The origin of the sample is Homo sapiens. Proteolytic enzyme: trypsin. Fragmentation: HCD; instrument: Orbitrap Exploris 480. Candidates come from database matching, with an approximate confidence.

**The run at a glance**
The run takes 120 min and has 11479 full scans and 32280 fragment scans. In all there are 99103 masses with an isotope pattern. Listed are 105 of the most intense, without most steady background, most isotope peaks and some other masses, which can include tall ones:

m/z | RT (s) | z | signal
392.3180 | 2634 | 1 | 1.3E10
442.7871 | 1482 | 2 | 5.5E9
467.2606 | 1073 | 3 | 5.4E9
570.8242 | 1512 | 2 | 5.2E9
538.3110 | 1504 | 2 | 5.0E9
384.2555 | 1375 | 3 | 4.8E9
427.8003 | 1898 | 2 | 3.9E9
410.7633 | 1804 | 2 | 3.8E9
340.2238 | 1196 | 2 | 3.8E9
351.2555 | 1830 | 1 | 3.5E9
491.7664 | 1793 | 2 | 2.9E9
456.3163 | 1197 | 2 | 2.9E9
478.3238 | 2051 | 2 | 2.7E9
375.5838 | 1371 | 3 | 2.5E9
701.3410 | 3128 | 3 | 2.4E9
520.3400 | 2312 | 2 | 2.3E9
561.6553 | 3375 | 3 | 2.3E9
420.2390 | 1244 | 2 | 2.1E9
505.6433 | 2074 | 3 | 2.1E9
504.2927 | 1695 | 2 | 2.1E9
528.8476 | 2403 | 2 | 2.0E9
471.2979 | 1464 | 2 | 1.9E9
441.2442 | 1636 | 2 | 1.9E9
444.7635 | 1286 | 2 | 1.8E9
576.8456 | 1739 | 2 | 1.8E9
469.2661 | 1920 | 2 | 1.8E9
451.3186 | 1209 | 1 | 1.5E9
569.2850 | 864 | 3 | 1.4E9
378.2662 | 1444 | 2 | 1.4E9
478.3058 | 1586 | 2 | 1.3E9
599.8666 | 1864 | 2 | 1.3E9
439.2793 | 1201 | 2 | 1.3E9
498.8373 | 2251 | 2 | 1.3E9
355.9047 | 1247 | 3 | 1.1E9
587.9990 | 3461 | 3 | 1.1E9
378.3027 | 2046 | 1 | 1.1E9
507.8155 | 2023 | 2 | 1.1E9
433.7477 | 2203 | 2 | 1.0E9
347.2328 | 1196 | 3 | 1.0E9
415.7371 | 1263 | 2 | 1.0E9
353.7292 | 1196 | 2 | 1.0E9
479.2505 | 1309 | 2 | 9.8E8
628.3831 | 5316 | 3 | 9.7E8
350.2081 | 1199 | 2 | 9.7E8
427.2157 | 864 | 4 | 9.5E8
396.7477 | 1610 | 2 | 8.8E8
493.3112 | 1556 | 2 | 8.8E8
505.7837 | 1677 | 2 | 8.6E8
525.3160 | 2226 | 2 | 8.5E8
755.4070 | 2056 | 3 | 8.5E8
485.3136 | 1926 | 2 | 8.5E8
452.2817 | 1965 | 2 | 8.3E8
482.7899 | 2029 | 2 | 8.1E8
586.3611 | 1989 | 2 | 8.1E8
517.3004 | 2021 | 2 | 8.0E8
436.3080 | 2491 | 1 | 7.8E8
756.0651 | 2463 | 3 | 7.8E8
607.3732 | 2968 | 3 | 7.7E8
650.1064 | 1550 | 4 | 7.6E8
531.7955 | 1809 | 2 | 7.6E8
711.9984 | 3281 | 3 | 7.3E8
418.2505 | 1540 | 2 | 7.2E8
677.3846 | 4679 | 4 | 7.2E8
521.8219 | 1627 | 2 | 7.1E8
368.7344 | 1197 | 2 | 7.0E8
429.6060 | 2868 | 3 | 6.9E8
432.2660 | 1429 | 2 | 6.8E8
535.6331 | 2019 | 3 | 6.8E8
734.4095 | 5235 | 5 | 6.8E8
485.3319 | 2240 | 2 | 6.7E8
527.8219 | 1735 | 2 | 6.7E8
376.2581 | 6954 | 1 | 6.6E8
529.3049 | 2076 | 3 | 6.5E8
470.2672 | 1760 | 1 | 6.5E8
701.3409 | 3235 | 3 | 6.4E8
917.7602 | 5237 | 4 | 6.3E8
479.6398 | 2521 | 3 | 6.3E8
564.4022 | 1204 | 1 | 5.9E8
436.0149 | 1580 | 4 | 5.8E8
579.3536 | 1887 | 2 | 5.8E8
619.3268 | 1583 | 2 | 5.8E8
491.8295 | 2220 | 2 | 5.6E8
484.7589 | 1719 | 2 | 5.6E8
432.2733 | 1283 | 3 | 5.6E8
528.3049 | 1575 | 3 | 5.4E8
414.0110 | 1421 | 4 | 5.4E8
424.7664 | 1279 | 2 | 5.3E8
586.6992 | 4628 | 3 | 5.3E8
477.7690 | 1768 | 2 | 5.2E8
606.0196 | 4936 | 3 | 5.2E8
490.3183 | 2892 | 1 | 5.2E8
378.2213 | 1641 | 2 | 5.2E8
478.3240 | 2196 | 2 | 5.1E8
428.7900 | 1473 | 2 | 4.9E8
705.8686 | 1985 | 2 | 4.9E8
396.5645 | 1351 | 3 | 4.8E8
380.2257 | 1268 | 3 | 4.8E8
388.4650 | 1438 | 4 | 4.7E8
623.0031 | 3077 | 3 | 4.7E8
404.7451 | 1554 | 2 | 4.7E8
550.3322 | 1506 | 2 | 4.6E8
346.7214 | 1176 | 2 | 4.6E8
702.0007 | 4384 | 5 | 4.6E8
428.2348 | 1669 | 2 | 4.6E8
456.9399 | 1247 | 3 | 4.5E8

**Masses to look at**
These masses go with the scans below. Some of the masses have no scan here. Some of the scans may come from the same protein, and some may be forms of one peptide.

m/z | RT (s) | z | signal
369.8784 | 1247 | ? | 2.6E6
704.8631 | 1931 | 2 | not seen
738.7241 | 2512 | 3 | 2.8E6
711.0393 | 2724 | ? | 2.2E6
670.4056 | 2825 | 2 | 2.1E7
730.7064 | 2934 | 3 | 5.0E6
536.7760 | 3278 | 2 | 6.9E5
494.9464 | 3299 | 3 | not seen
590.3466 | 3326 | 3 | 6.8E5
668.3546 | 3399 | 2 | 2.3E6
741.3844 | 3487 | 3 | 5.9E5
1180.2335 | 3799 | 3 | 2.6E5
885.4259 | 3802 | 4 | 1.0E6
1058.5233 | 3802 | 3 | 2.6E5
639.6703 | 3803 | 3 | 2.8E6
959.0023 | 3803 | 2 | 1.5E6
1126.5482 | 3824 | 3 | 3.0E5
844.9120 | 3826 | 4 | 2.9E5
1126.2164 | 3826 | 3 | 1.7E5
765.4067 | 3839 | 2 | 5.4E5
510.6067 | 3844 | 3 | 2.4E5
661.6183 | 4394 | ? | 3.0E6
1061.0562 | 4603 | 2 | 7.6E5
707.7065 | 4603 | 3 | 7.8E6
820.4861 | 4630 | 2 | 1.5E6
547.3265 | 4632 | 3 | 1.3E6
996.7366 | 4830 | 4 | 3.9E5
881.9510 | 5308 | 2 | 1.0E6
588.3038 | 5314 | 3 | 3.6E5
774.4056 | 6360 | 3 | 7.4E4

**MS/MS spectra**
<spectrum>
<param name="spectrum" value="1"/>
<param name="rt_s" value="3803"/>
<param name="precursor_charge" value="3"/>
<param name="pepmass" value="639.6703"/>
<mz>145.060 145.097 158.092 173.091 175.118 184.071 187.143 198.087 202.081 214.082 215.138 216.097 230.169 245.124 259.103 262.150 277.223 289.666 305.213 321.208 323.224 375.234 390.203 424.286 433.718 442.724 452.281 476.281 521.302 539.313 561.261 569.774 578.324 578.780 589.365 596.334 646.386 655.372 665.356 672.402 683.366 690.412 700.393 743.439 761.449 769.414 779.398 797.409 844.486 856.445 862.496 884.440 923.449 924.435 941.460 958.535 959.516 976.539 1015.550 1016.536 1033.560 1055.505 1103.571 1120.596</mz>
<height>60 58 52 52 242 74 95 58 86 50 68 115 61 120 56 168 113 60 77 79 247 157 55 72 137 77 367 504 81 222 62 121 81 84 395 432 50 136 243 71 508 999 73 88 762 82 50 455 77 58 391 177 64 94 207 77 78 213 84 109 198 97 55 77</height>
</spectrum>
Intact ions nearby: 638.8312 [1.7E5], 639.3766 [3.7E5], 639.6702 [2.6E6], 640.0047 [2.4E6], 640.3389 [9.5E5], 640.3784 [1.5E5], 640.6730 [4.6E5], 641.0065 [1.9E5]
Fragment matches: 175.118 y1, 262.150 y2, 375.234 y3, 476.281 y4, 589.365 y5, 690.412 y6, 761.449 y7, 862.496 y8, 976.539 y9, 1033.560 y10, 1120.596 y11, 452.281 b1, 539.313 b2, 596.334 b3, 683.366 b4, 797.409 b5, 884.440 b6, 941.460 b7, 1055.505 b8, 158.092 y1-NH3, 245.124 y2-NH3, 672.402 y6-H2O, 743.439 y7-H2O, 844.486 y8-H2O, 958.535 y9-H2O, 959.516 y9-NH3, 1015.550 y10-H2O, 1016.536 y10-NH3, 1103.571 y11-NH3, 521.302 b2-H2O, 578.324 b3-H2O, 665.356 b4-H2O, 779.398 b5-H2O, 923.449 b7-H2O, 924.435 b7-NH3, 424.286 a1, 655.372 a4, 769.414 a5, 856.445 a6, 145.060 int. SG, 145.097 int. TA-CO, 173.091 int. TA, 184.071 int. SN-H2O, 187.143 int. TL-CO, 198.087 int. NT-H2O, 202.081 int. SN, 215.138 int. TL, 216.097 int. NT, 259.103 int. GSN, 305.213 cleaved tag
Rank 1: (tmtpro)-FSGSNSGNTATLTISR
Estimated probability: 0.99
Protein: Immunoglobulin lambda variable 3-9 (IGLV3-9, A0A075B6K5) (or a close relative)

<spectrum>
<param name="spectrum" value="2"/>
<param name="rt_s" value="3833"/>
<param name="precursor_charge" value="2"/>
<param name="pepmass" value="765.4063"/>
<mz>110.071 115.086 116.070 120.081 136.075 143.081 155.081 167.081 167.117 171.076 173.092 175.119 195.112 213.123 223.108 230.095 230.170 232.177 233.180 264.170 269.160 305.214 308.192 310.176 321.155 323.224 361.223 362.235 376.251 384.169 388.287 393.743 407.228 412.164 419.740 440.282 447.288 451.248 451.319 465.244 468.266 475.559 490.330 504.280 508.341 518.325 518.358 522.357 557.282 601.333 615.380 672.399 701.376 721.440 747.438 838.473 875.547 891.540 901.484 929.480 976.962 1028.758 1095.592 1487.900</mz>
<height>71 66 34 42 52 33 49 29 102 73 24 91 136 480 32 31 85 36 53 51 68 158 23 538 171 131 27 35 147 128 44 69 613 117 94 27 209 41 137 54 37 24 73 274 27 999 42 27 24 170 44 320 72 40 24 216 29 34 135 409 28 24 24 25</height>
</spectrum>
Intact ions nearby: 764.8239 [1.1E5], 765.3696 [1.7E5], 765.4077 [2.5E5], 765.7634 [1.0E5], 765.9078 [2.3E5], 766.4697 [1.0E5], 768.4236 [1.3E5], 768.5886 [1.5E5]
Fragment matches: 116.070 y1, 213.123 y2, 310.176 y3, 407.228 y4, 504.280 y5, 601.333 y6, 376.251 b1, 447.288 b2, 518.325 b3, 615.380 b4, 672.399 b5, 929.480 b7, 195.112 y2-H2O, 490.330 a3, 901.484 a7, 115.086 int. AA-CO, 143.081 int. AA, 155.081 int. PG, 412.164 int. PGPC(cam), 305.214 cleaved tag
Rank 1: (tmtpro)-AAAPGPC(cam)PPPPPP
Estimated probability: 0.99
Protein: Transmembrane glycoprotein NMB (GPNMB, Q14956)

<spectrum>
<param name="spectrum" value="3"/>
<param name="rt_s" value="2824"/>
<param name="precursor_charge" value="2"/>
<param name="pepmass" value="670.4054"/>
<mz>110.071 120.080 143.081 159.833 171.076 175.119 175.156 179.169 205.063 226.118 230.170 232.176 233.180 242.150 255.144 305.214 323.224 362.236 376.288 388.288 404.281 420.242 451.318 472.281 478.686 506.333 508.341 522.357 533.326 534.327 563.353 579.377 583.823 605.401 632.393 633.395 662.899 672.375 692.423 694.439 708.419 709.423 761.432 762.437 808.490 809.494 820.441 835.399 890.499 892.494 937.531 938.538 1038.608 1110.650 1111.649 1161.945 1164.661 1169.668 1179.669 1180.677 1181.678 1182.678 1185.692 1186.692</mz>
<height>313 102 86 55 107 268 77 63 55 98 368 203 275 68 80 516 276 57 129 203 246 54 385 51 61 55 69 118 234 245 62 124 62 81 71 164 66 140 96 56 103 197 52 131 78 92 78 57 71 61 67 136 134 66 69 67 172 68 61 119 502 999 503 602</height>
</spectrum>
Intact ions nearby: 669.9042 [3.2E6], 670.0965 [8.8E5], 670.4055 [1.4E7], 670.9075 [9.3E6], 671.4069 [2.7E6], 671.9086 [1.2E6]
Fragment matches: 451.318 y1, 508.341 y2, 579.377 y3, 708.419 y4, 404.281 b1, 533.326 b2, 632.393 b3, 761.432 b4, 376.288 a1, 305.214 cleaved tag
Rank 1: (tmtpro)-VEVEAGK(tmtpro)
Estimated probability: 0.90
Protein: Metal transporter CNNM2 (CNNM2, Q9H8M5) (or a close relative)

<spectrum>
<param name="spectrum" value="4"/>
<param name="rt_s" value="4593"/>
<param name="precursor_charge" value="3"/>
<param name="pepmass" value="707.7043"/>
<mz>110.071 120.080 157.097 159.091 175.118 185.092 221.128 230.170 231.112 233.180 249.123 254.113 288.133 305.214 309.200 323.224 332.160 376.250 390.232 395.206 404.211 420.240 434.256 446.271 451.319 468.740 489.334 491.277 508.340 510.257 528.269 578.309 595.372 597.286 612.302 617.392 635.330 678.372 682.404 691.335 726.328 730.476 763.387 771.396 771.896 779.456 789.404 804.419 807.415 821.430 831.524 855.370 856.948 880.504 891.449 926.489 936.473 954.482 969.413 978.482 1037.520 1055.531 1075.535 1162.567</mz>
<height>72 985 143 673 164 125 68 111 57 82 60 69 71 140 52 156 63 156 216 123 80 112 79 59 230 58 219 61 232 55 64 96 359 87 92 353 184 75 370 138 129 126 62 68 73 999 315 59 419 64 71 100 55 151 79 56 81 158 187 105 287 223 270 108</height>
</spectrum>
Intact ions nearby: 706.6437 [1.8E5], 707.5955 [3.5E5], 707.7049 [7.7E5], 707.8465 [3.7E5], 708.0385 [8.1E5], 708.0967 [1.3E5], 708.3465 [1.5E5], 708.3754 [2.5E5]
Fragment matches: 451.319 y1, 508.340 y2, 595.372 y3, 682.404 y4, 779.456 y5, 390.232 y5^2, 880.504 y6, 420.240 b1, 491.277 b2, 578.309 b3, 635.330 b4, 807.415 b6, 954.482 b7, 1055.531 b8, 789.404 b6-H2O, 936.473 b7-H2O, 1037.520 b8-H2O, 926.489 a7, 157.097 int. PS-CO, 185.092 int. PS, 221.128 int. TF-CO, 231.112 int. TF-H2O, 249.123 int. TF, 288.133 int. TW, 120.080 imm(F), 159.091 imm(W), 305.214 cleaved tag
Rank 1: (tmtpro)-DASGATFTWTPSSGK(tmtpro)
Estimated probability: 0.99
Protein: Immunoglobulin alpha-2 heavy chain (P0DOX2) (or a close relative)

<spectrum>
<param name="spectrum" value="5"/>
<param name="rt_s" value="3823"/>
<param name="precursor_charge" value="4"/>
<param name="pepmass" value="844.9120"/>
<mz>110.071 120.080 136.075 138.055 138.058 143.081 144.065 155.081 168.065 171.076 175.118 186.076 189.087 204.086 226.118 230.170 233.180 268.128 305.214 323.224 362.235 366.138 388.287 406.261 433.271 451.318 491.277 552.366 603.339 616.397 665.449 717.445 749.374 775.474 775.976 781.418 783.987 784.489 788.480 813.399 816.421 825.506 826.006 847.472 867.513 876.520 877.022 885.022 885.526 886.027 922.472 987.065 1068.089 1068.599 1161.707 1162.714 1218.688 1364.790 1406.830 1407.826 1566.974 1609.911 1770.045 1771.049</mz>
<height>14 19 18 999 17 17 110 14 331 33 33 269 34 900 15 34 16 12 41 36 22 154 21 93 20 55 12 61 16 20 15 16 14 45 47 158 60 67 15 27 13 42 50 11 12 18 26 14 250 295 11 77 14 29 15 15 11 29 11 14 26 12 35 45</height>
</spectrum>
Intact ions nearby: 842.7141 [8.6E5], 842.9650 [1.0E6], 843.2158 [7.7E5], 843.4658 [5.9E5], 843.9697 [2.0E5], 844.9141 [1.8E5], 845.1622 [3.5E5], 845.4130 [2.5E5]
Fragment matches: 451.318 y1, 552.366 y2, 665.449 y3, 1161.707 y8, 406.261 b1, 616.397 b3, 717.445 b4, 788.480 b5, 138.055 ox HexNAc fragment, 144.065 ox HexNAc fragment, 168.065 ox HexNAc-2H2O, 186.076 ox HexNAc-H2O, 204.086 ox HexNAc, 366.138 ox HexHexNAc, 783.987 Y0^2, 885.526 Y1^2, 987.065 Y2^2, 1068.089 Y3^2, 1566.974 Y0, 1770.045 Y1, 305.214 cleaved tag, 784.489 Y0^2 iso1, 886.027 Y1^2 iso1, 1068.599 Y3^2 iso1, 1162.714 y8 iso1, 1771.049 Y1 iso1
Rank 1: (tmtpro)-TPLTANITK(tmtpro), glycosylated (about 1810 Da of glycan, composition uncertain)
Estimated probability: 0.90
Protein: Immunoglobulin alpha-2 heavy chain (P0DOX2) (or a close relative)

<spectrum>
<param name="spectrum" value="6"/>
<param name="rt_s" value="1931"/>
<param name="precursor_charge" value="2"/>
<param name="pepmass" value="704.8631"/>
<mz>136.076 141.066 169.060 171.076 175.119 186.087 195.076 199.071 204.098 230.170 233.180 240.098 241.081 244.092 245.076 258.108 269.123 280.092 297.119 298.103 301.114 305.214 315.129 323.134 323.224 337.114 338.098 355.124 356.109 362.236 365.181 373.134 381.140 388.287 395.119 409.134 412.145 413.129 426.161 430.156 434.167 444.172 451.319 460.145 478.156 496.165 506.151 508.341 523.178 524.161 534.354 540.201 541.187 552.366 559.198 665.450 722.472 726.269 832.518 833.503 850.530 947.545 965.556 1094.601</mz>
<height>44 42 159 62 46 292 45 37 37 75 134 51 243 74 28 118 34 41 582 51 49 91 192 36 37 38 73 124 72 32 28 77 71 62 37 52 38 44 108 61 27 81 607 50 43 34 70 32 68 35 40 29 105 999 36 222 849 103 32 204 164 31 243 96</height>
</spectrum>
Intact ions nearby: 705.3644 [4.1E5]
Fragment matches: 451.319 y1, 552.366 y2, 665.450 y3, 722.472 y4, 850.530 y5, 965.556 y6, 1094.601 y7, 315.129 b3, 444.172 b4, 559.198 b5, 534.354 y2-H2O, 832.518 y5-H2O, 833.503 y5-NH3, 947.545 y6-H2O, 169.060 b2-H2O, 297.119 b3-H2O, 298.103 b3-NH3, 426.161 b4-H2O, 541.187 b5-H2O, 726.269 b7-H2O, 186.087 int. GQ, 240.098 int. QE-H2O, 244.092 int. DQ, 245.076 int. ED, 258.108 int. QE, 301.114 int. DQG, 355.124 int. QED-H2O, 373.134 int. QED, 430.156 int. GQED, 305.214 cleaved tag
Rank 1: EGQEDQGLTK(tmtpro)
Estimated probability: 0.99
Protein: Polypyrimidine tract-binding protein 1 (PTBP1, P26599) (or a close relative)

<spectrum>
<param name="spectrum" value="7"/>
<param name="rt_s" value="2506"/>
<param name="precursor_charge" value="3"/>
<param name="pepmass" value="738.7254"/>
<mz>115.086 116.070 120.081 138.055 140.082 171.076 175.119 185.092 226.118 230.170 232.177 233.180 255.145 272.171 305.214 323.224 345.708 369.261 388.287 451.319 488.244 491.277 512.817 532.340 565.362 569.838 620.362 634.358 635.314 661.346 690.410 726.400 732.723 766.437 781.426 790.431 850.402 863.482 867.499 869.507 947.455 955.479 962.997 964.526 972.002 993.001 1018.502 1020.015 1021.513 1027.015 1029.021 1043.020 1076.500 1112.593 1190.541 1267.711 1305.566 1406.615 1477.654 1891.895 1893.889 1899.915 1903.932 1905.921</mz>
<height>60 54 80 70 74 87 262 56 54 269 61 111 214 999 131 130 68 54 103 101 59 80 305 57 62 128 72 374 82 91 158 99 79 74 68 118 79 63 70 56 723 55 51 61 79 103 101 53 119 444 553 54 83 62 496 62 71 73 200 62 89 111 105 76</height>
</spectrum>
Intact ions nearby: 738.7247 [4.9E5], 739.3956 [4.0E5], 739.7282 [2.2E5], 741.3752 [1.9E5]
Fragment matches: 175.119 y1, 272.171 y2, 488.244 y4, 635.314 y5, 850.402 y7, 947.455 y8, 1076.500 y9, 1190.541 y10, 1305.566 y11, 1406.615 y12, 1477.654 y13, 369.261 b1^2, 512.817 b4^2, 569.838 b5^2, 1267.711 b6, 634.358 b6^2, 726.400 b8^2, 790.431 b9^2, 972.002 b12^2, 255.145 y2-NH3, 781.426 b9-H2O^2, 962.997 b12-H2O^2, 732.723 precursor-H2O^3, 185.092 int. PS, 120.081 imm(F), 305.214 cleaved tag
Rank 1: (tmtpro)-K(tmtpro)ATDNEPSQFSEPR
Estimated probability: 0.99
Protein: EMILIN-2 (EMILIN2, Q9BXX0)

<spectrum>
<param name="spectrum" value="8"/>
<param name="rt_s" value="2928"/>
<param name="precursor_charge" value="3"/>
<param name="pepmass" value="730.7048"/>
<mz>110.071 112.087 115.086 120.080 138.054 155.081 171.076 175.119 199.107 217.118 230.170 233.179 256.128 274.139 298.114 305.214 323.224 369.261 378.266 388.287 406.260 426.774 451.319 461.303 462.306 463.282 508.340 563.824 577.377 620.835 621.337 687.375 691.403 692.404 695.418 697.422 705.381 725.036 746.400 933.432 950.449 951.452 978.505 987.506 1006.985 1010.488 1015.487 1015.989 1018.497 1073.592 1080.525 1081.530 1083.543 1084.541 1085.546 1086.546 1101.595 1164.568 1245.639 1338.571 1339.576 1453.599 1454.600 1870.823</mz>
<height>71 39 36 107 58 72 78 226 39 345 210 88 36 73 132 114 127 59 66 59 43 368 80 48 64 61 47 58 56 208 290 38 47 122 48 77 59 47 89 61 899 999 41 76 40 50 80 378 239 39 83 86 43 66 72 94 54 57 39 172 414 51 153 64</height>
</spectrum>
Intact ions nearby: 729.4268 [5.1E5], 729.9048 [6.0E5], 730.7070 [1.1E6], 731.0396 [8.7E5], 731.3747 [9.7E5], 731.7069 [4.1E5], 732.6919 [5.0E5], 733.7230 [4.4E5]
Fragment matches: 175.119 y1, 950.449 y8, 1338.571 y12, 1453.599 y13, 369.261 b1^2, 426.774 b2^2, 620.835 b6^2, 746.400 b9-H2O^2, 725.036 precursor-NH3^3, 112.087 imm(R-NH3), 120.080 imm(F), 305.214 cleaved tag, 621.337 b6^2 iso1, 951.452 y8 iso1
Rank 1: (tmtpro)-K(tmtpro)DSGEDPATC(cam)AFQR
Estimated probability: 0.90
Protein: Secreted phosphoprotein 24 (SPP2, Q13103)

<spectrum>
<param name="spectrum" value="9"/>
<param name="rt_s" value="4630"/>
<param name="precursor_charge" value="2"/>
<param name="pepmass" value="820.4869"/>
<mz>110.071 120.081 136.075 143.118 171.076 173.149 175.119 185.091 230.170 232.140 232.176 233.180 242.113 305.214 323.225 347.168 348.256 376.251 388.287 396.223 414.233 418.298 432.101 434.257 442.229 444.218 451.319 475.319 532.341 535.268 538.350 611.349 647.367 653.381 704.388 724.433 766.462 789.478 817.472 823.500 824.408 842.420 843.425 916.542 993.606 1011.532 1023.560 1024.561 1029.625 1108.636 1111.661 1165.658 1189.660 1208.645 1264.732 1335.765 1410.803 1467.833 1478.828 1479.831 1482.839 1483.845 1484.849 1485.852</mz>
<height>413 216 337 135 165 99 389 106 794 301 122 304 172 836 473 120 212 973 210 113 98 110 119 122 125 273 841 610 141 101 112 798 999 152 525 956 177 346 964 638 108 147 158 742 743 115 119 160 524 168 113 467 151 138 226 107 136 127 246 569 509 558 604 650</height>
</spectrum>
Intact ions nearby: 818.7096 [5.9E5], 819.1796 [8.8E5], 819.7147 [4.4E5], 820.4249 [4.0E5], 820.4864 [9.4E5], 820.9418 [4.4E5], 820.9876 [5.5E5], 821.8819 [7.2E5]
Fragment matches: 451.319 y1, 611.349 y2, 724.433 y3, 823.500 y4, 993.606 y6, 1108.636 y7, 1165.658 y8, 1264.732 y9, 376.251 b1, 475.319 b2, 532.341 b3, 647.367 b4, 704.388 b5, 817.472 b6, 916.542 b7, 1029.625 b8, 1189.660 b9, 348.256 a1, 789.478 a6, 305.214 cleaved tag
Rank 1: (tmtpro)-AVGDGIVLC(cam)K(tmtpro)
Estimated probability: 0.99
Protein: Plastin-3 (PLS3, P13797) (or a close relative)

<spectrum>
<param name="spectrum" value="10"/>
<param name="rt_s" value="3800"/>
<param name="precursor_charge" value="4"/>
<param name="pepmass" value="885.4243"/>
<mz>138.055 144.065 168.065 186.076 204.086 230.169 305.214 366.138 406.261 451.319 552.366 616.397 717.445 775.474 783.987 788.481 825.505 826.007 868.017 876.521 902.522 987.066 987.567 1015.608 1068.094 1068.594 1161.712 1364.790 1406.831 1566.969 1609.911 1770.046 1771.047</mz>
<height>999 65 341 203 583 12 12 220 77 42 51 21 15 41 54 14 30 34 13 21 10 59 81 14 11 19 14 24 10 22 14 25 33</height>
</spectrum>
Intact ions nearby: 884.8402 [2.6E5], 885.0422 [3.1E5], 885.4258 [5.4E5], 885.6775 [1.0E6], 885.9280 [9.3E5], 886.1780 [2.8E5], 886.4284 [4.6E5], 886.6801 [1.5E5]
Fragment matches: 451.319 y1, 552.366 y2, 1161.712 y8, 406.261 b1, 616.397 b3, 717.445 b4, 788.481 b5, 902.522 b6, 1015.608 b7, 138.055 ox HexNAc fragment, 144.065 ox HexNAc fragment, 168.065 ox HexNAc-2H2O, 186.076 ox HexNAc-H2O, 204.086 ox HexNAc, 366.138 ox HexHexNAc, 783.987 Y0^2, 987.066 Y2^2, 1068.094 Y3^2, 1566.969 Y0, 1770.046 Y1, 305.214 cleaved tag, 987.567 Y2^2 iso1, 1068.594 Y3^2 iso1, 1771.047 Y1 iso1
Rank 1: (tmtpro)-TPLTANITK(tmtpro) plus an N-glycan near 1972 Da; its composition is open
Estimated probability: 0.90
Protein: Immunoglobulin alpha-2 heavy chain (P0DOX2) (or a close relative)

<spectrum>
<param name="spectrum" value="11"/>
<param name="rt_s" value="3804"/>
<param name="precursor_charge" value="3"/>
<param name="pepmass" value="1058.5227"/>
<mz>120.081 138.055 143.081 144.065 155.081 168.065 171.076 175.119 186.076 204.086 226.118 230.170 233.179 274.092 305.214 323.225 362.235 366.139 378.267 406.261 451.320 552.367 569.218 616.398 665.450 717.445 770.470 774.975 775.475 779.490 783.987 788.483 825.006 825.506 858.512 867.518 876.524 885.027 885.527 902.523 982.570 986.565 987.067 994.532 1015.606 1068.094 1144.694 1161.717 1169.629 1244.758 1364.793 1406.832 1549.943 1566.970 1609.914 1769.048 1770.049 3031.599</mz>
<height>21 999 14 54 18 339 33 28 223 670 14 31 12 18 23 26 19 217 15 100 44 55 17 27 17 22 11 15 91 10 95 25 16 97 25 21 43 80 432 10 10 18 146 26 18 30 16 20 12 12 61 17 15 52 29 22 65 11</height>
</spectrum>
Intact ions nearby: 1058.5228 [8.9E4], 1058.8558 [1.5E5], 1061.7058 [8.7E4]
Fragment matches: 451.320 y1, 552.367 y2, 665.450 y3, 779.490 y4, 1161.717 y8, 406.261 b1, 616.398 b3, 717.445 b4, 788.483 b5, 902.523 b6, 1015.606 b7, 1144.694 y8-NH3, 770.470 b5-H2O, 378.267 a1, 138.055 ox HexNAc fragment, 144.065 ox HexNAc fragment, 168.065 ox HexNAc-2H2O, 186.076 ox HexNAc-H2O, 204.086 ox HexNAc, 366.139 ox HexHexNAc, 783.987 Y0^2, 885.527 Y1^2, 987.067 Y2^2, 1068.094 Y3^2, 1566.970 Y0, 1770.049 Y1, 305.214 cleaved tag
Rank 1: (tmtpro)-TPLTANITK(tmtpro) plus an N-glycan near 1607 Da; its composition is open
Estimated probability: 0.90
Protein: Immunoglobulin alpha-2 heavy chain (P0DOX2) (or a close relative)

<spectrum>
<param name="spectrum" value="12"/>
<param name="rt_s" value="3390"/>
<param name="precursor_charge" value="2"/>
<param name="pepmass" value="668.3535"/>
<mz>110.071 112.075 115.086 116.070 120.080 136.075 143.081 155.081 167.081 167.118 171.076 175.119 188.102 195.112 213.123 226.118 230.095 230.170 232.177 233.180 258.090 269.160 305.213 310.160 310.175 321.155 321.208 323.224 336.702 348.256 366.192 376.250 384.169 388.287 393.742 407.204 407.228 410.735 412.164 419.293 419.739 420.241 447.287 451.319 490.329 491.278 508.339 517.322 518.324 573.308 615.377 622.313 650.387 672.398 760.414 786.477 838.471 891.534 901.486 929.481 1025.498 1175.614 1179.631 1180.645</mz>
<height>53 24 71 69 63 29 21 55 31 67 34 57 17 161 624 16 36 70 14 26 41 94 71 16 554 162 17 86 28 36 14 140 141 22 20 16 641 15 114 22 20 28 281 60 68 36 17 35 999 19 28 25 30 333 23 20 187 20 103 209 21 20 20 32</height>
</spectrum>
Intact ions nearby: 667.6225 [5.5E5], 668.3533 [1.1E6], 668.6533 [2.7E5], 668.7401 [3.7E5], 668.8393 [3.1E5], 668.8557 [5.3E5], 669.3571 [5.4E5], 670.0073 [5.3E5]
Against scan 2, this peptide measures about 194.11 Da lighter. Recurring here: scan 2's b3, b4, b5, b7, y1, y2, y3 and y4.
Fragment matches: 116.070 y1, 213.123 y2, 310.175 y3, 407.228 y4, 376.250 b1, 447.287 b2, 518.324 b3, 615.377 b4, 672.398 b5, 929.481 b7, 195.112 y2-H2O, 348.256 a1, 419.293 a2, 490.329 a3, 901.486 a7, 115.086 int. AA-CO, 143.081 int. AA, 155.081 int. PG, 226.118 int. APG, 230.095 int. PC(cam)-CO, 258.090 int. PC(cam), 412.164 int. PGPC(cam), 305.213 cleaved tag
Rank 1: (tmtpro)-AAAPGPC(cam)PPPP
Estimated probability: 0.99
Protein: Transmembrane glycoprotein NMB (GPNMB, Q14956)

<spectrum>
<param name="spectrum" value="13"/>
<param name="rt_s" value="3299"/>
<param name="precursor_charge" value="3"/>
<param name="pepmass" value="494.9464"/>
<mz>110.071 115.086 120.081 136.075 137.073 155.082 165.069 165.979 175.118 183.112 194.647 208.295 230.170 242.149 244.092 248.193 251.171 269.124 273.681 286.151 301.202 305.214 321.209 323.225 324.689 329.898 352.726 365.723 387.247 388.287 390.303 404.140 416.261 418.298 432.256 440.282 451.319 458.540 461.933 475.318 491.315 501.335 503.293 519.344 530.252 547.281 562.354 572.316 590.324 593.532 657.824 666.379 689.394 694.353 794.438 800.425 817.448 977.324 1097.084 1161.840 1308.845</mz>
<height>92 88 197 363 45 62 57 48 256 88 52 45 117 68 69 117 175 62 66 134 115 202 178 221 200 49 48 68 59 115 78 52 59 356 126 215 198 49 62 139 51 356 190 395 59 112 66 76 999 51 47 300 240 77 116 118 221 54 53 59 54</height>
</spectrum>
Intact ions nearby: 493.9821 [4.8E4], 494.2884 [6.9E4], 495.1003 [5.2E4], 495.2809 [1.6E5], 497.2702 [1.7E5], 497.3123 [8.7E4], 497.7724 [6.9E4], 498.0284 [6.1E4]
Fragment matches: 175.118 y1, 416.261 y3, 503.293 y4, 590.324 y5, 689.394 y6, 817.448 y7, 418.298 b1, 519.344 b2, 666.379 b3, 794.438 b4, 286.151 y2-NH3, 572.316 y5-H2O, 800.425 y7-NH3, 501.335 b2-H2O, 390.303 a1, 242.149 int. LQ, 305.214 cleaved tag
Rank 1: (tmtpro)-LTM(ox)QVSSLQR
Estimated probability: 0.99
Protein: Protein DEK (DEK, P35659)

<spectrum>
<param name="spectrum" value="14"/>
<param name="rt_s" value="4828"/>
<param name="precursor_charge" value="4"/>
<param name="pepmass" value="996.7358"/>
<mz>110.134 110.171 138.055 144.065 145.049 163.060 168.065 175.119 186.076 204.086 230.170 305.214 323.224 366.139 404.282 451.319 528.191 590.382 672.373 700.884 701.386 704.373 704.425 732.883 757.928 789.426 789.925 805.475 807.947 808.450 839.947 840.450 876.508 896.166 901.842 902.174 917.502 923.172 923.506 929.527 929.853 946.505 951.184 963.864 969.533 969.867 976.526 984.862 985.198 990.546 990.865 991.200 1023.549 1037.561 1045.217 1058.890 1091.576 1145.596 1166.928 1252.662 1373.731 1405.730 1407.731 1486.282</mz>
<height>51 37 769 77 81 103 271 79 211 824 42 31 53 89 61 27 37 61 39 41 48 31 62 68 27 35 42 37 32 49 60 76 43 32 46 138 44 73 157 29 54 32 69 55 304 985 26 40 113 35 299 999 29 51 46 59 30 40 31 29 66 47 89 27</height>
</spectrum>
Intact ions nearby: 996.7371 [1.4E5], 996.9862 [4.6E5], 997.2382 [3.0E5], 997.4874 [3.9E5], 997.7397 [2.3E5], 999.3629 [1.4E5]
Fragment matches: 175.119 y1, 1407.731 y11, 704.373 y11^2, 732.883 y12^2, 789.426 y13^2, 839.947 y14^2, 946.505 y16^2, 404.282 b1, 590.382 b3, 704.425 b4, 805.475 b5, 876.508 b6, 990.546 b7, 672.373 y11-CH4SO^2, 700.884 y12-CH4SO^2, 807.947 y14-CH4SO^2, 1023.549 y18-H2O^2, 138.055 ox HexNAc fragment, 144.065 ox HexNAc fragment, 168.065 ox HexNAc-2H2O, 186.076 ox HexNAc-H2O, 204.086 ox HexNAc, 366.139 ox HexHexNAc, 528.191 ox Hex2HexNAc, 923.172 Y0^3, 990.865 Y1^3, 305.214 cleaved tag, 701.386 y12-CH4SO^2 iso1, 789.925 y13^2 iso1, 808.450 y14-CH4SO^2 iso1, 840.450 y14^2 iso1, 923.506 Y0^3 iso1, 991.200 Y1^3 iso1
Rank 1: (tmtpro)-VSVNTAN(HexNAc2Hex5)VTLGPQLM(ox)EVTVYRR
Estimated probability: 0.90
Protein: Transmembrane glycoprotein NMB (GPNMB, Q14956)

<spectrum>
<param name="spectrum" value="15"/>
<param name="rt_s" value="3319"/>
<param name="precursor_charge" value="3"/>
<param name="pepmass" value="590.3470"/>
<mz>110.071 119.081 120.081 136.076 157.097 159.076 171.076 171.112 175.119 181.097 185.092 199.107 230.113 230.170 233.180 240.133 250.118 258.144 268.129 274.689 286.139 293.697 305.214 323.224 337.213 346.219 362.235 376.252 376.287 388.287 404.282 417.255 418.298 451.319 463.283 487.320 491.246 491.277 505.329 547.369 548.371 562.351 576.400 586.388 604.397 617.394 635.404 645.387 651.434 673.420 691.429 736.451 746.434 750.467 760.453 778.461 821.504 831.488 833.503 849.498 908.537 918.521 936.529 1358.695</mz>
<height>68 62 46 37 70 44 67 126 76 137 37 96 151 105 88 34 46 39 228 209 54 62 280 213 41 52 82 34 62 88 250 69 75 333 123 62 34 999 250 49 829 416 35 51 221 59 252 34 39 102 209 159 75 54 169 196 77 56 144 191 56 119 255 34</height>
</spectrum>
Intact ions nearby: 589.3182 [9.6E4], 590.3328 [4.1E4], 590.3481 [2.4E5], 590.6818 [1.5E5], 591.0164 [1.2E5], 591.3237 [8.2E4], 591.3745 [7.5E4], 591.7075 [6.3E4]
Fragment matches: 451.319 y1, 548.371 y2, 274.689 y2^2, 635.404 y3, 736.451 y4, 833.503 y5, 417.255 y5^2, 404.282 b1, 505.329 b2, 604.397 b3, 691.429 b4, 778.461 b5, 849.498 b6, 936.529 b7, 617.394 y3-H2O, 487.320 b2-H2O, 586.388 b3-H2O, 673.420 b4-H2O, 760.453 b5-H2O, 831.488 b6-H2O, 918.521 b7-H2O, 376.287 a1, 576.400 a3, 750.467 a5, 821.504 a6, 908.537 a7, 157.097 int. SP-CO, 159.076 int. SA, 171.112 int. PT-CO, 181.097 int. PT-H2O, 185.092 int. SP, 199.107 int. PT, 268.129 int. SPT-H2O, 286.139 int. SPT, 305.214 cleaved tag
Rank 1: (tmtpro)-VTVSSASPTSPK(tmtpro)
Estimated probability: 0.99
Protein: Immunoglobulin alpha-2 heavy chain (P0DOX2)

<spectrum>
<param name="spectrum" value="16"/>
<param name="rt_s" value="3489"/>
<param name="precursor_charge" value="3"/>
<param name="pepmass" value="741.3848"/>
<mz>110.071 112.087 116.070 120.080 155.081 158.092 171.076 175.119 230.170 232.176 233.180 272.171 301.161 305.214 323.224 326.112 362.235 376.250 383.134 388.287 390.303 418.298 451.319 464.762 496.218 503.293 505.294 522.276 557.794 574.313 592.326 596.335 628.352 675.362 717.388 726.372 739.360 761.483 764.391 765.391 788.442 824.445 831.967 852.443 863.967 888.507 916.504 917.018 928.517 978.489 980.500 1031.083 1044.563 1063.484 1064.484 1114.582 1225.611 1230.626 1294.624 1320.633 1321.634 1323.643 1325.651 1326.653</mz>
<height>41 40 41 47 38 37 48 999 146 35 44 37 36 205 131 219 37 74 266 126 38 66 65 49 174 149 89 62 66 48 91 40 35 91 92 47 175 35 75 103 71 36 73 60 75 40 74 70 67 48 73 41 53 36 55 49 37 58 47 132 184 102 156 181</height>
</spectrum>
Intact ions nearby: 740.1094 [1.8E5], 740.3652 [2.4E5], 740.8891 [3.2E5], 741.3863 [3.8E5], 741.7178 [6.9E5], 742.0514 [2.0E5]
Fragment matches: 175.119 y1, 326.112 y2, 383.134 y3, 496.218 y4, 928.517 y5, 464.762 y5^2, 522.276 y6^2, 1114.582 y7, 557.794 y7^2, 376.250 b1, 505.294 b2, 592.326 b3, 739.360 b4, 852.443 b5, 980.500 b6, 1294.624 b9, 863.967 b10^2, 158.092 y1-NH3, 1225.611 y8-NH3, 574.313 b3-H2O, 675.362 b4-CH4SO, 788.442 b5-CH4SO, 916.504 b6-CH4SO, 1044.563 b7-CH4SO, 1230.626 b9-CH4SO, 824.445 a5, 112.087 imm(R-NH3), 305.214 cleaved tag
Rank 1: (tmtpro)-AESM(ox)LQQADK(tmtpro)LGC(triox)R
Estimated probability: 0.90
Protein: Plastin-3 (PLS3, P13797)

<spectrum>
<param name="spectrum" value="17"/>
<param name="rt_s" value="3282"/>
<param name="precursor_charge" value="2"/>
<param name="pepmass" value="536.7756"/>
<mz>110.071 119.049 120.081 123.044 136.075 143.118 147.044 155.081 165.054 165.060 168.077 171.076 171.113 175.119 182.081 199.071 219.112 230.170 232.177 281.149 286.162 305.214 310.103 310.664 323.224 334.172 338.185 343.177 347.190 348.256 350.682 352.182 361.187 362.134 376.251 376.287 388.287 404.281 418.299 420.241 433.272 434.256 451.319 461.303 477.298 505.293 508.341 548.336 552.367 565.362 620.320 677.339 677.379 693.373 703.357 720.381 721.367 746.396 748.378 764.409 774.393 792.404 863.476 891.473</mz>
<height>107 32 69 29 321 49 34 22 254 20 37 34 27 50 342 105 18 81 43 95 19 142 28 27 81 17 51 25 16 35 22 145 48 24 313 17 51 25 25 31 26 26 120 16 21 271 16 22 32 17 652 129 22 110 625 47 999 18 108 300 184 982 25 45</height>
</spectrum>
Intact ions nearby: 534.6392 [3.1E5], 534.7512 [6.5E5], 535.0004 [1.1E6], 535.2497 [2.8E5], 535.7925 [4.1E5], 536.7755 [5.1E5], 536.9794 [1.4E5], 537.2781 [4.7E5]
Fragment matches: 182.081 y1, 281.149 y2, 352.182 y3, 376.251 b1, 505.293 b2, 620.320 b3, 721.367 b4, 792.404 b5, 891.473 b6, 334.172 y3-H2O, 703.357 b4-H2O, 774.393 b5-H2O, 348.256 a1, 477.298 a2, 693.373 a4, 764.409 a5, 863.476 a6, 143.118 int. AV-CO, 171.113 int. AV, 136.075 imm(Y), 305.214 cleaved tag
Rank 1: (tmtpro)-AEDTAVY
Estimated probability: 0.99
Protein: Immunoglobulin alpha-2 heavy chain (P0DOX2) (or a close relative)

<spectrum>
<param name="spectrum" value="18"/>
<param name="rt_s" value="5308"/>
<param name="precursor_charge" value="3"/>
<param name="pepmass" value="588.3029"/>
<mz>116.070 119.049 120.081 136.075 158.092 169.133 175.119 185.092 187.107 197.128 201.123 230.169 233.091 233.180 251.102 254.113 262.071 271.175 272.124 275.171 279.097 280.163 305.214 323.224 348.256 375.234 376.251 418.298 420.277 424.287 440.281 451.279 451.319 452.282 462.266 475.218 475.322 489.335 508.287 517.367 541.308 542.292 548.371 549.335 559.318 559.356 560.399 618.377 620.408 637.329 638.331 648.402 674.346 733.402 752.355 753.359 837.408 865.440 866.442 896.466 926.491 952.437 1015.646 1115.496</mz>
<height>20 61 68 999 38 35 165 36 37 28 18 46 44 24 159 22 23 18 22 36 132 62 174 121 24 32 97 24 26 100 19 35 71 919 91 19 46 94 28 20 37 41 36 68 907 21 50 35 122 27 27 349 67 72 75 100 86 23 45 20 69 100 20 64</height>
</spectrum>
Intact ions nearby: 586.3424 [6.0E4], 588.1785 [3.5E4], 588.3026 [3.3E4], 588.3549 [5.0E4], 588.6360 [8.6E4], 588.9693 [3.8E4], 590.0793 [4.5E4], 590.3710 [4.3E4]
Fragment matches: 175.119 y1, 375.234 y3, 462.266 y4, 559.318 y5, 280.163 y5^2, 674.346 y6, 837.408 y7, 952.437 y8, 1115.496 y9, 452.282 b1, 549.335 b2, 648.402 b3, 926.491 b5, 158.092 y1-NH3, 271.175 y2-NH3, 541.308 y5-H2O, 542.292 y5-NH3, 424.287 a1, 620.408 a3, 169.133 int. PV-CO, 185.092 int. PS, 197.128 int. PV, 201.123 int. SL, 251.102 int. YD-CO, 254.113 int. PSS-H2O, 272.124 int. PSS, 279.097 int. YD, 475.218 int. PVYD, 120.081 imm(F), 136.075 imm(Y), 305.214 cleaved tag
Rank 1: (tmtpro)-FPVYDYDPSSLR
Estimated probability: 0.99
Protein: Secreted phosphoprotein 24 (SPP2, Q13103)

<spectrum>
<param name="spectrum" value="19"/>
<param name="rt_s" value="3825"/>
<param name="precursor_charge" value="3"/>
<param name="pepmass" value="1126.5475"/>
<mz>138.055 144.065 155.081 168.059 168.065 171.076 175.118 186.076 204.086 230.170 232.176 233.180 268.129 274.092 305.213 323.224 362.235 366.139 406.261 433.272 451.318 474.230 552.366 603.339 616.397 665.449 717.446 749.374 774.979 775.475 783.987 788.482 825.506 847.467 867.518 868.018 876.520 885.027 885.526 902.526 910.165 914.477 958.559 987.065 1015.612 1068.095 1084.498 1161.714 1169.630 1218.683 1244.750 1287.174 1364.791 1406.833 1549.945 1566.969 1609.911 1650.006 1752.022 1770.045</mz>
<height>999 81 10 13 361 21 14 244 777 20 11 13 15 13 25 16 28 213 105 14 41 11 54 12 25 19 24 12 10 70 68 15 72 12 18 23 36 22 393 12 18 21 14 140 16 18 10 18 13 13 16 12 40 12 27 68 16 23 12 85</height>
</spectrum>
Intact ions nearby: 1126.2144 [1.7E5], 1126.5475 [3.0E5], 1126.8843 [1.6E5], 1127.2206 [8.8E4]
Fragment matches: 451.318 y1, 552.366 y2, 665.449 y3, 1161.714 y8, 406.261 b1, 616.397 b3, 717.446 b4, 788.482 b5, 902.526 b6, 1015.612 b7, 138.055 ox HexNAc fragment, 144.065 ox HexNAc fragment, 168.065 ox HexNAc-2H2O, 186.076 ox HexNAc-H2O, 204.086 ox HexNAc, 366.139 ox HexHexNAc, 783.987 Y0^2, 885.526 Y1^2, 958.559 Y1+Fuc^2, 987.065 Y2^2, 1068.095 Y3^2, 1566.969 Y0, 1770.045 Y1, 305.213 cleaved tag
Rank 1: (tmtpro)-TPLTAN(HexNAc5Hex4Fuc1)ITK(tmtpro) at M+1
Estimated probability: 0.90
Protein: Immunoglobulin alpha-2 heavy chain (P0DOX2) (or a close relative)

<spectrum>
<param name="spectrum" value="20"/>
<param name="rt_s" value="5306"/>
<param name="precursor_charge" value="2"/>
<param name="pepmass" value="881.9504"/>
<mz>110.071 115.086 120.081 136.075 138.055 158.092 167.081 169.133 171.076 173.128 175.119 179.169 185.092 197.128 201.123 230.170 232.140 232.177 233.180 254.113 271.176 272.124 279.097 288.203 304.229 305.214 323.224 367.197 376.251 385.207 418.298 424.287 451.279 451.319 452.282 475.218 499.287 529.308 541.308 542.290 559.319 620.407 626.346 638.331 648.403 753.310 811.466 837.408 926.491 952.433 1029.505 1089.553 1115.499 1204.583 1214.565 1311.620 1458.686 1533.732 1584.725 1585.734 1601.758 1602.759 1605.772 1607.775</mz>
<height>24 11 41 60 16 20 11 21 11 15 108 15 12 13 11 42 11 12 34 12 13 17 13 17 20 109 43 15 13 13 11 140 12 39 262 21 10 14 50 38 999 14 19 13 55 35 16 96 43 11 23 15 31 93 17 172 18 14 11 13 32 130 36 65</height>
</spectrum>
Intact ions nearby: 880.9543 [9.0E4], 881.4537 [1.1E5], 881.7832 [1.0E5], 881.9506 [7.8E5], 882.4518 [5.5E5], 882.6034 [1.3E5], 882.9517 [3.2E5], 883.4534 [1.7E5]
Same neutral mass as scan 18, at another charge and at about the same time. Shared peaks include scan 18's b1, b3, b5, y1, y5, y7, y8 and y9.
Fragment matches: 175.119 y1, 288.203 y2, 559.319 y5, 837.408 y7, 952.433 y8, 1115.499 y9, 1214.565 y10, 1311.620 y11, 452.282 b1, 648.403 b3, 811.466 b4, 926.491 b5, 1089.553 b6, 1204.583 b7, 158.092 y1-NH3, 271.176 y2-NH3, 541.308 y5-H2O, 542.290 y5-NH3, 424.287 a1, 620.407 a3, 167.081 int. PS-H2O, 169.133 int. PV-CO, 173.128 int. SL-CO, 185.092 int. PS, 197.128 int. PV, 201.123 int. SL, 254.113 int. PSS-H2O, 272.124 int. PSS, 279.097 int. YD, 385.207 int. PSSL, 475.218 int. PVYD, 753.310 int. PVYDYD, 120.081 imm(F), 136.075 imm(Y), 305.214 cleaved tag
Rank 1: (tmtpro)-FPVYDYDPSSLR
Estimated probability: 0.99
Protein: Secreted phosphoprotein 24 (SPP2, Q13103)

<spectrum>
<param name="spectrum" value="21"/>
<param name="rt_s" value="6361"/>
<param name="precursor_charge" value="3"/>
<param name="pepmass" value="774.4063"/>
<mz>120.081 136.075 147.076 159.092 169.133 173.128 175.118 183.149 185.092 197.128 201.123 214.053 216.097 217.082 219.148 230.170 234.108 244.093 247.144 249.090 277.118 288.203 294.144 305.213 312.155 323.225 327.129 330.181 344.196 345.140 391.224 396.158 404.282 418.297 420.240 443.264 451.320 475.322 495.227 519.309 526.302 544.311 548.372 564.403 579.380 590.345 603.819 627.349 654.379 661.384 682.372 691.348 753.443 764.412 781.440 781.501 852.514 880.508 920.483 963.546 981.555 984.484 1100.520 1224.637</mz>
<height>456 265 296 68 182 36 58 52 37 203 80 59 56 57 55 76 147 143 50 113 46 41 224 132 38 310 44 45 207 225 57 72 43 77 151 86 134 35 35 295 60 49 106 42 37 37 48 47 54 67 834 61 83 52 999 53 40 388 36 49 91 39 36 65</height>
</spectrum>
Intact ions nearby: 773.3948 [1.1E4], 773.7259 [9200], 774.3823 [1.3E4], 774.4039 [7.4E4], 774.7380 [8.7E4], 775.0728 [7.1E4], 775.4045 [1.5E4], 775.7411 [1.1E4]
Fragment matches: 147.076 y1, 294.144 y2, 984.484 y8, 420.240 b1, 519.309 b2, 682.372 b3, 781.440 b4, 880.508 b5, 981.555 b6, 1224.637 b8, 277.118 y2-NH3, 920.483 y8-CH4SO, 963.546 b6-H2O, 654.379 a3, 753.443 a4, 852.514 a5, 169.133 int. PV-CO, 173.128 int. VT-CO, 197.128 int. PV, 201.123 int. VT, 216.097 int. DQ-CO, 217.082 int. TD, 219.148 int. VF-CO, 244.093 int. DQ, 247.144 int. VF, 249.090 int. TM(ox), 327.129 int. TDQ-H2O, 344.196 int. PVF, 345.140 int. TDQ, 396.158 int. TM(ox)F, 443.264 int. PVFV, 495.227 int. FVTM(ox), 544.311 int. PVFVT, 691.348 int. PVFVTM(ox), 120.081 imm(F), 136.075 imm(Y), 305.213 cleaved tag
Rank 1: (tmtpro)-DVYVVTDQIPVFVTM(ox)FQ
Estimated probability: 0.70
Alternative assignments: (tmtpro)-DVYVVTDQIP(ox)VFVTMFQ, probability 0.25
Protein: Transmembrane glycoprotein NMB (GPNMB, Q14956)

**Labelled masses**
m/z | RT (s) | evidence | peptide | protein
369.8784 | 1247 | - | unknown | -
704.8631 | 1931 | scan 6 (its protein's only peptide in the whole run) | EGQEDQGLTK(tmtpro) | PTBP1 (or a close relative) (rests on one peptide)
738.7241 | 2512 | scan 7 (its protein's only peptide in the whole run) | (tmtpro)-K(tmtpro)ATDNEPSQFSEPR | EMILIN2 (rests on one peptide)
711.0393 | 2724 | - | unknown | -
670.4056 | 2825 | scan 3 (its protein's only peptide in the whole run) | (tmtpro)-VEVEAGK(tmtpro) | CNNM2 (or a close relative) (rests on one peptide)
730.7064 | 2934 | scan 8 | (tmtpro)-K(tmtpro)DSGEDPATC(cam)AFQR | SPP2
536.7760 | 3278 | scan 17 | (tmtpro)-AEDTAVY | Immunoglobulin alpha-2 heavy chain (P0DOX2) (or a close relative)
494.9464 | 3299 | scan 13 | (tmtpro)-LTM(ox)QVSSLQR | DEK
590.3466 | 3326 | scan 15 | (tmtpro)-VTVSSASPTSPK(tmtpro) | Immunoglobulin alpha-2 heavy chain (P0DOX2)
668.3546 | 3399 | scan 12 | (tmtpro)-AAAPGPC(cam)PPPP | GPNMB
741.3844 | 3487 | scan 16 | (tmtpro)-AESM(ox)LQQADK(tmtpro)LGC(triox)R | PLS3
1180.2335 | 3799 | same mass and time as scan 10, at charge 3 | (tmtpro)-TPLTANITK(tmtpro) carrying about 1972 Da of N-glycan of unsettled composition | Immunoglobulin alpha-2 heavy chain (P0DOX2) (or a close relative)
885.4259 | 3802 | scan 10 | (tmtpro)-TPLTANITK(tmtpro) carrying about 1972 Da of N-glycan of unsettled composition | Immunoglobulin alpha-2 heavy chain (P0DOX2) (or a close relative)
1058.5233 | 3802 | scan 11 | (tmtpro)-TPLTANITK(tmtpro) carrying about 1607 Da of N-glycan of unsettled composition | Immunoglobulin alpha-2 heavy chain (P0DOX2) (or a close relative)
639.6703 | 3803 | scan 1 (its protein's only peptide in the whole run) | (tmtpro)-FSGSNSGNTATLTISR | IGLV3-9 (or a close relative) (rests on one peptide)
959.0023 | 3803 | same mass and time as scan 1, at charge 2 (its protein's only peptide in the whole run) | (tmtpro)-FSGSNSGNTATLTISR | IGLV3-9 (or a close relative) (rests on one peptide)
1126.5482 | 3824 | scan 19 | (tmtpro)-TPLTAN(HexNAc5Hex4Fuc1)ITK(tmtpro) at M+1 | Immunoglobulin alpha-2 heavy chain (P0DOX2) (or a close relative)
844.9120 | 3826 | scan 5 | (tmtpro)-TPLTANITK(tmtpro) carrying about 1810 Da of N-glycan of unsettled composition | Immunoglobulin alpha-2 heavy chain (P0DOX2) (or a close relative)
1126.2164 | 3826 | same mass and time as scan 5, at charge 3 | (tmtpro)-TPLTANITK(tmtpro) carrying about 1810 Da of N-glycan of unsettled composition | Immunoglobulin alpha-2 heavy chain (P0DOX2) (or a close relative)
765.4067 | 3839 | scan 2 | (tmtpro)-AAAPGPC(cam)PPPPPP | GPNMB
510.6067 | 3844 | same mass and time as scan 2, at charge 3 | (tmtpro)-AAAPGPC(cam)PPPPPP | GPNMB
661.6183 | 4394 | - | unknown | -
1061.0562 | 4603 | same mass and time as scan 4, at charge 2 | (tmtpro)-DASGATFTWTPSSGK(tmtpro) | Immunoglobulin alpha-2 heavy chain (P0DOX2) (or a close relative)
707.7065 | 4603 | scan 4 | (tmtpro)-DASGATFTWTPSSGK(tmtpro) | Immunoglobulin alpha-2 heavy chain (P0DOX2) (or a close relative)
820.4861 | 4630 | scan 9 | (tmtpro)-AVGDGIVLC(cam)K(tmtpro) | PLS3 (or a close relative)
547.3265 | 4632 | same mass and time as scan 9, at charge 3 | (tmtpro)-AVGDGIVLC(cam)K(tmtpro) | PLS3 (or a close relative)
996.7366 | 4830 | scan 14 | (tmtpro)-VSVNTAN(HexNAc2Hex5)VTLGPQLM(ox)EVTVYRR | GPNMB
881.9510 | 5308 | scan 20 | (tmtpro)-FPVYDYDPSSLR | SPP2
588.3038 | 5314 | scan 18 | (tmtpro)-FPVYDYDPSSLR | SPP2
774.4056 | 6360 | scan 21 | (tmtpro)-DVYVVTDQIPVFVTM(ox)FQ (site uncertain) | GPNMB

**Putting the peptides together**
- Scans 2, 12, 14 and 21: 4 peptides of Transmembrane glycoprotein NMB (GPNMB, Q14956). These scans cover residues 194-215, 228-244 and 317-329 of its 572 residues.
- Scans 4, 5, 10, 11, 15, 17 and 19: 4 peptides of Immunoglobulin alpha-2 heavy chain (P0DOX2). These scans cover residues 87-93, 111-122, 256-270 and 315-323 of its 455 residues. 3 of the peptides could also come from a close relative.
- Scans 8, 18 and 20: 2 peptides of Secreted phosphoprotein 24 (SPP2, Q13103). These scans cover residues 30-41 and 94-107 of its 211 residues.
- Scans 9 and 16: 2 peptides of Plastin-3 (PLS3, P13797). These scans cover residues 159-168 and 337-350 of its 630 residues. 1 of the peptides could also come from a close relative.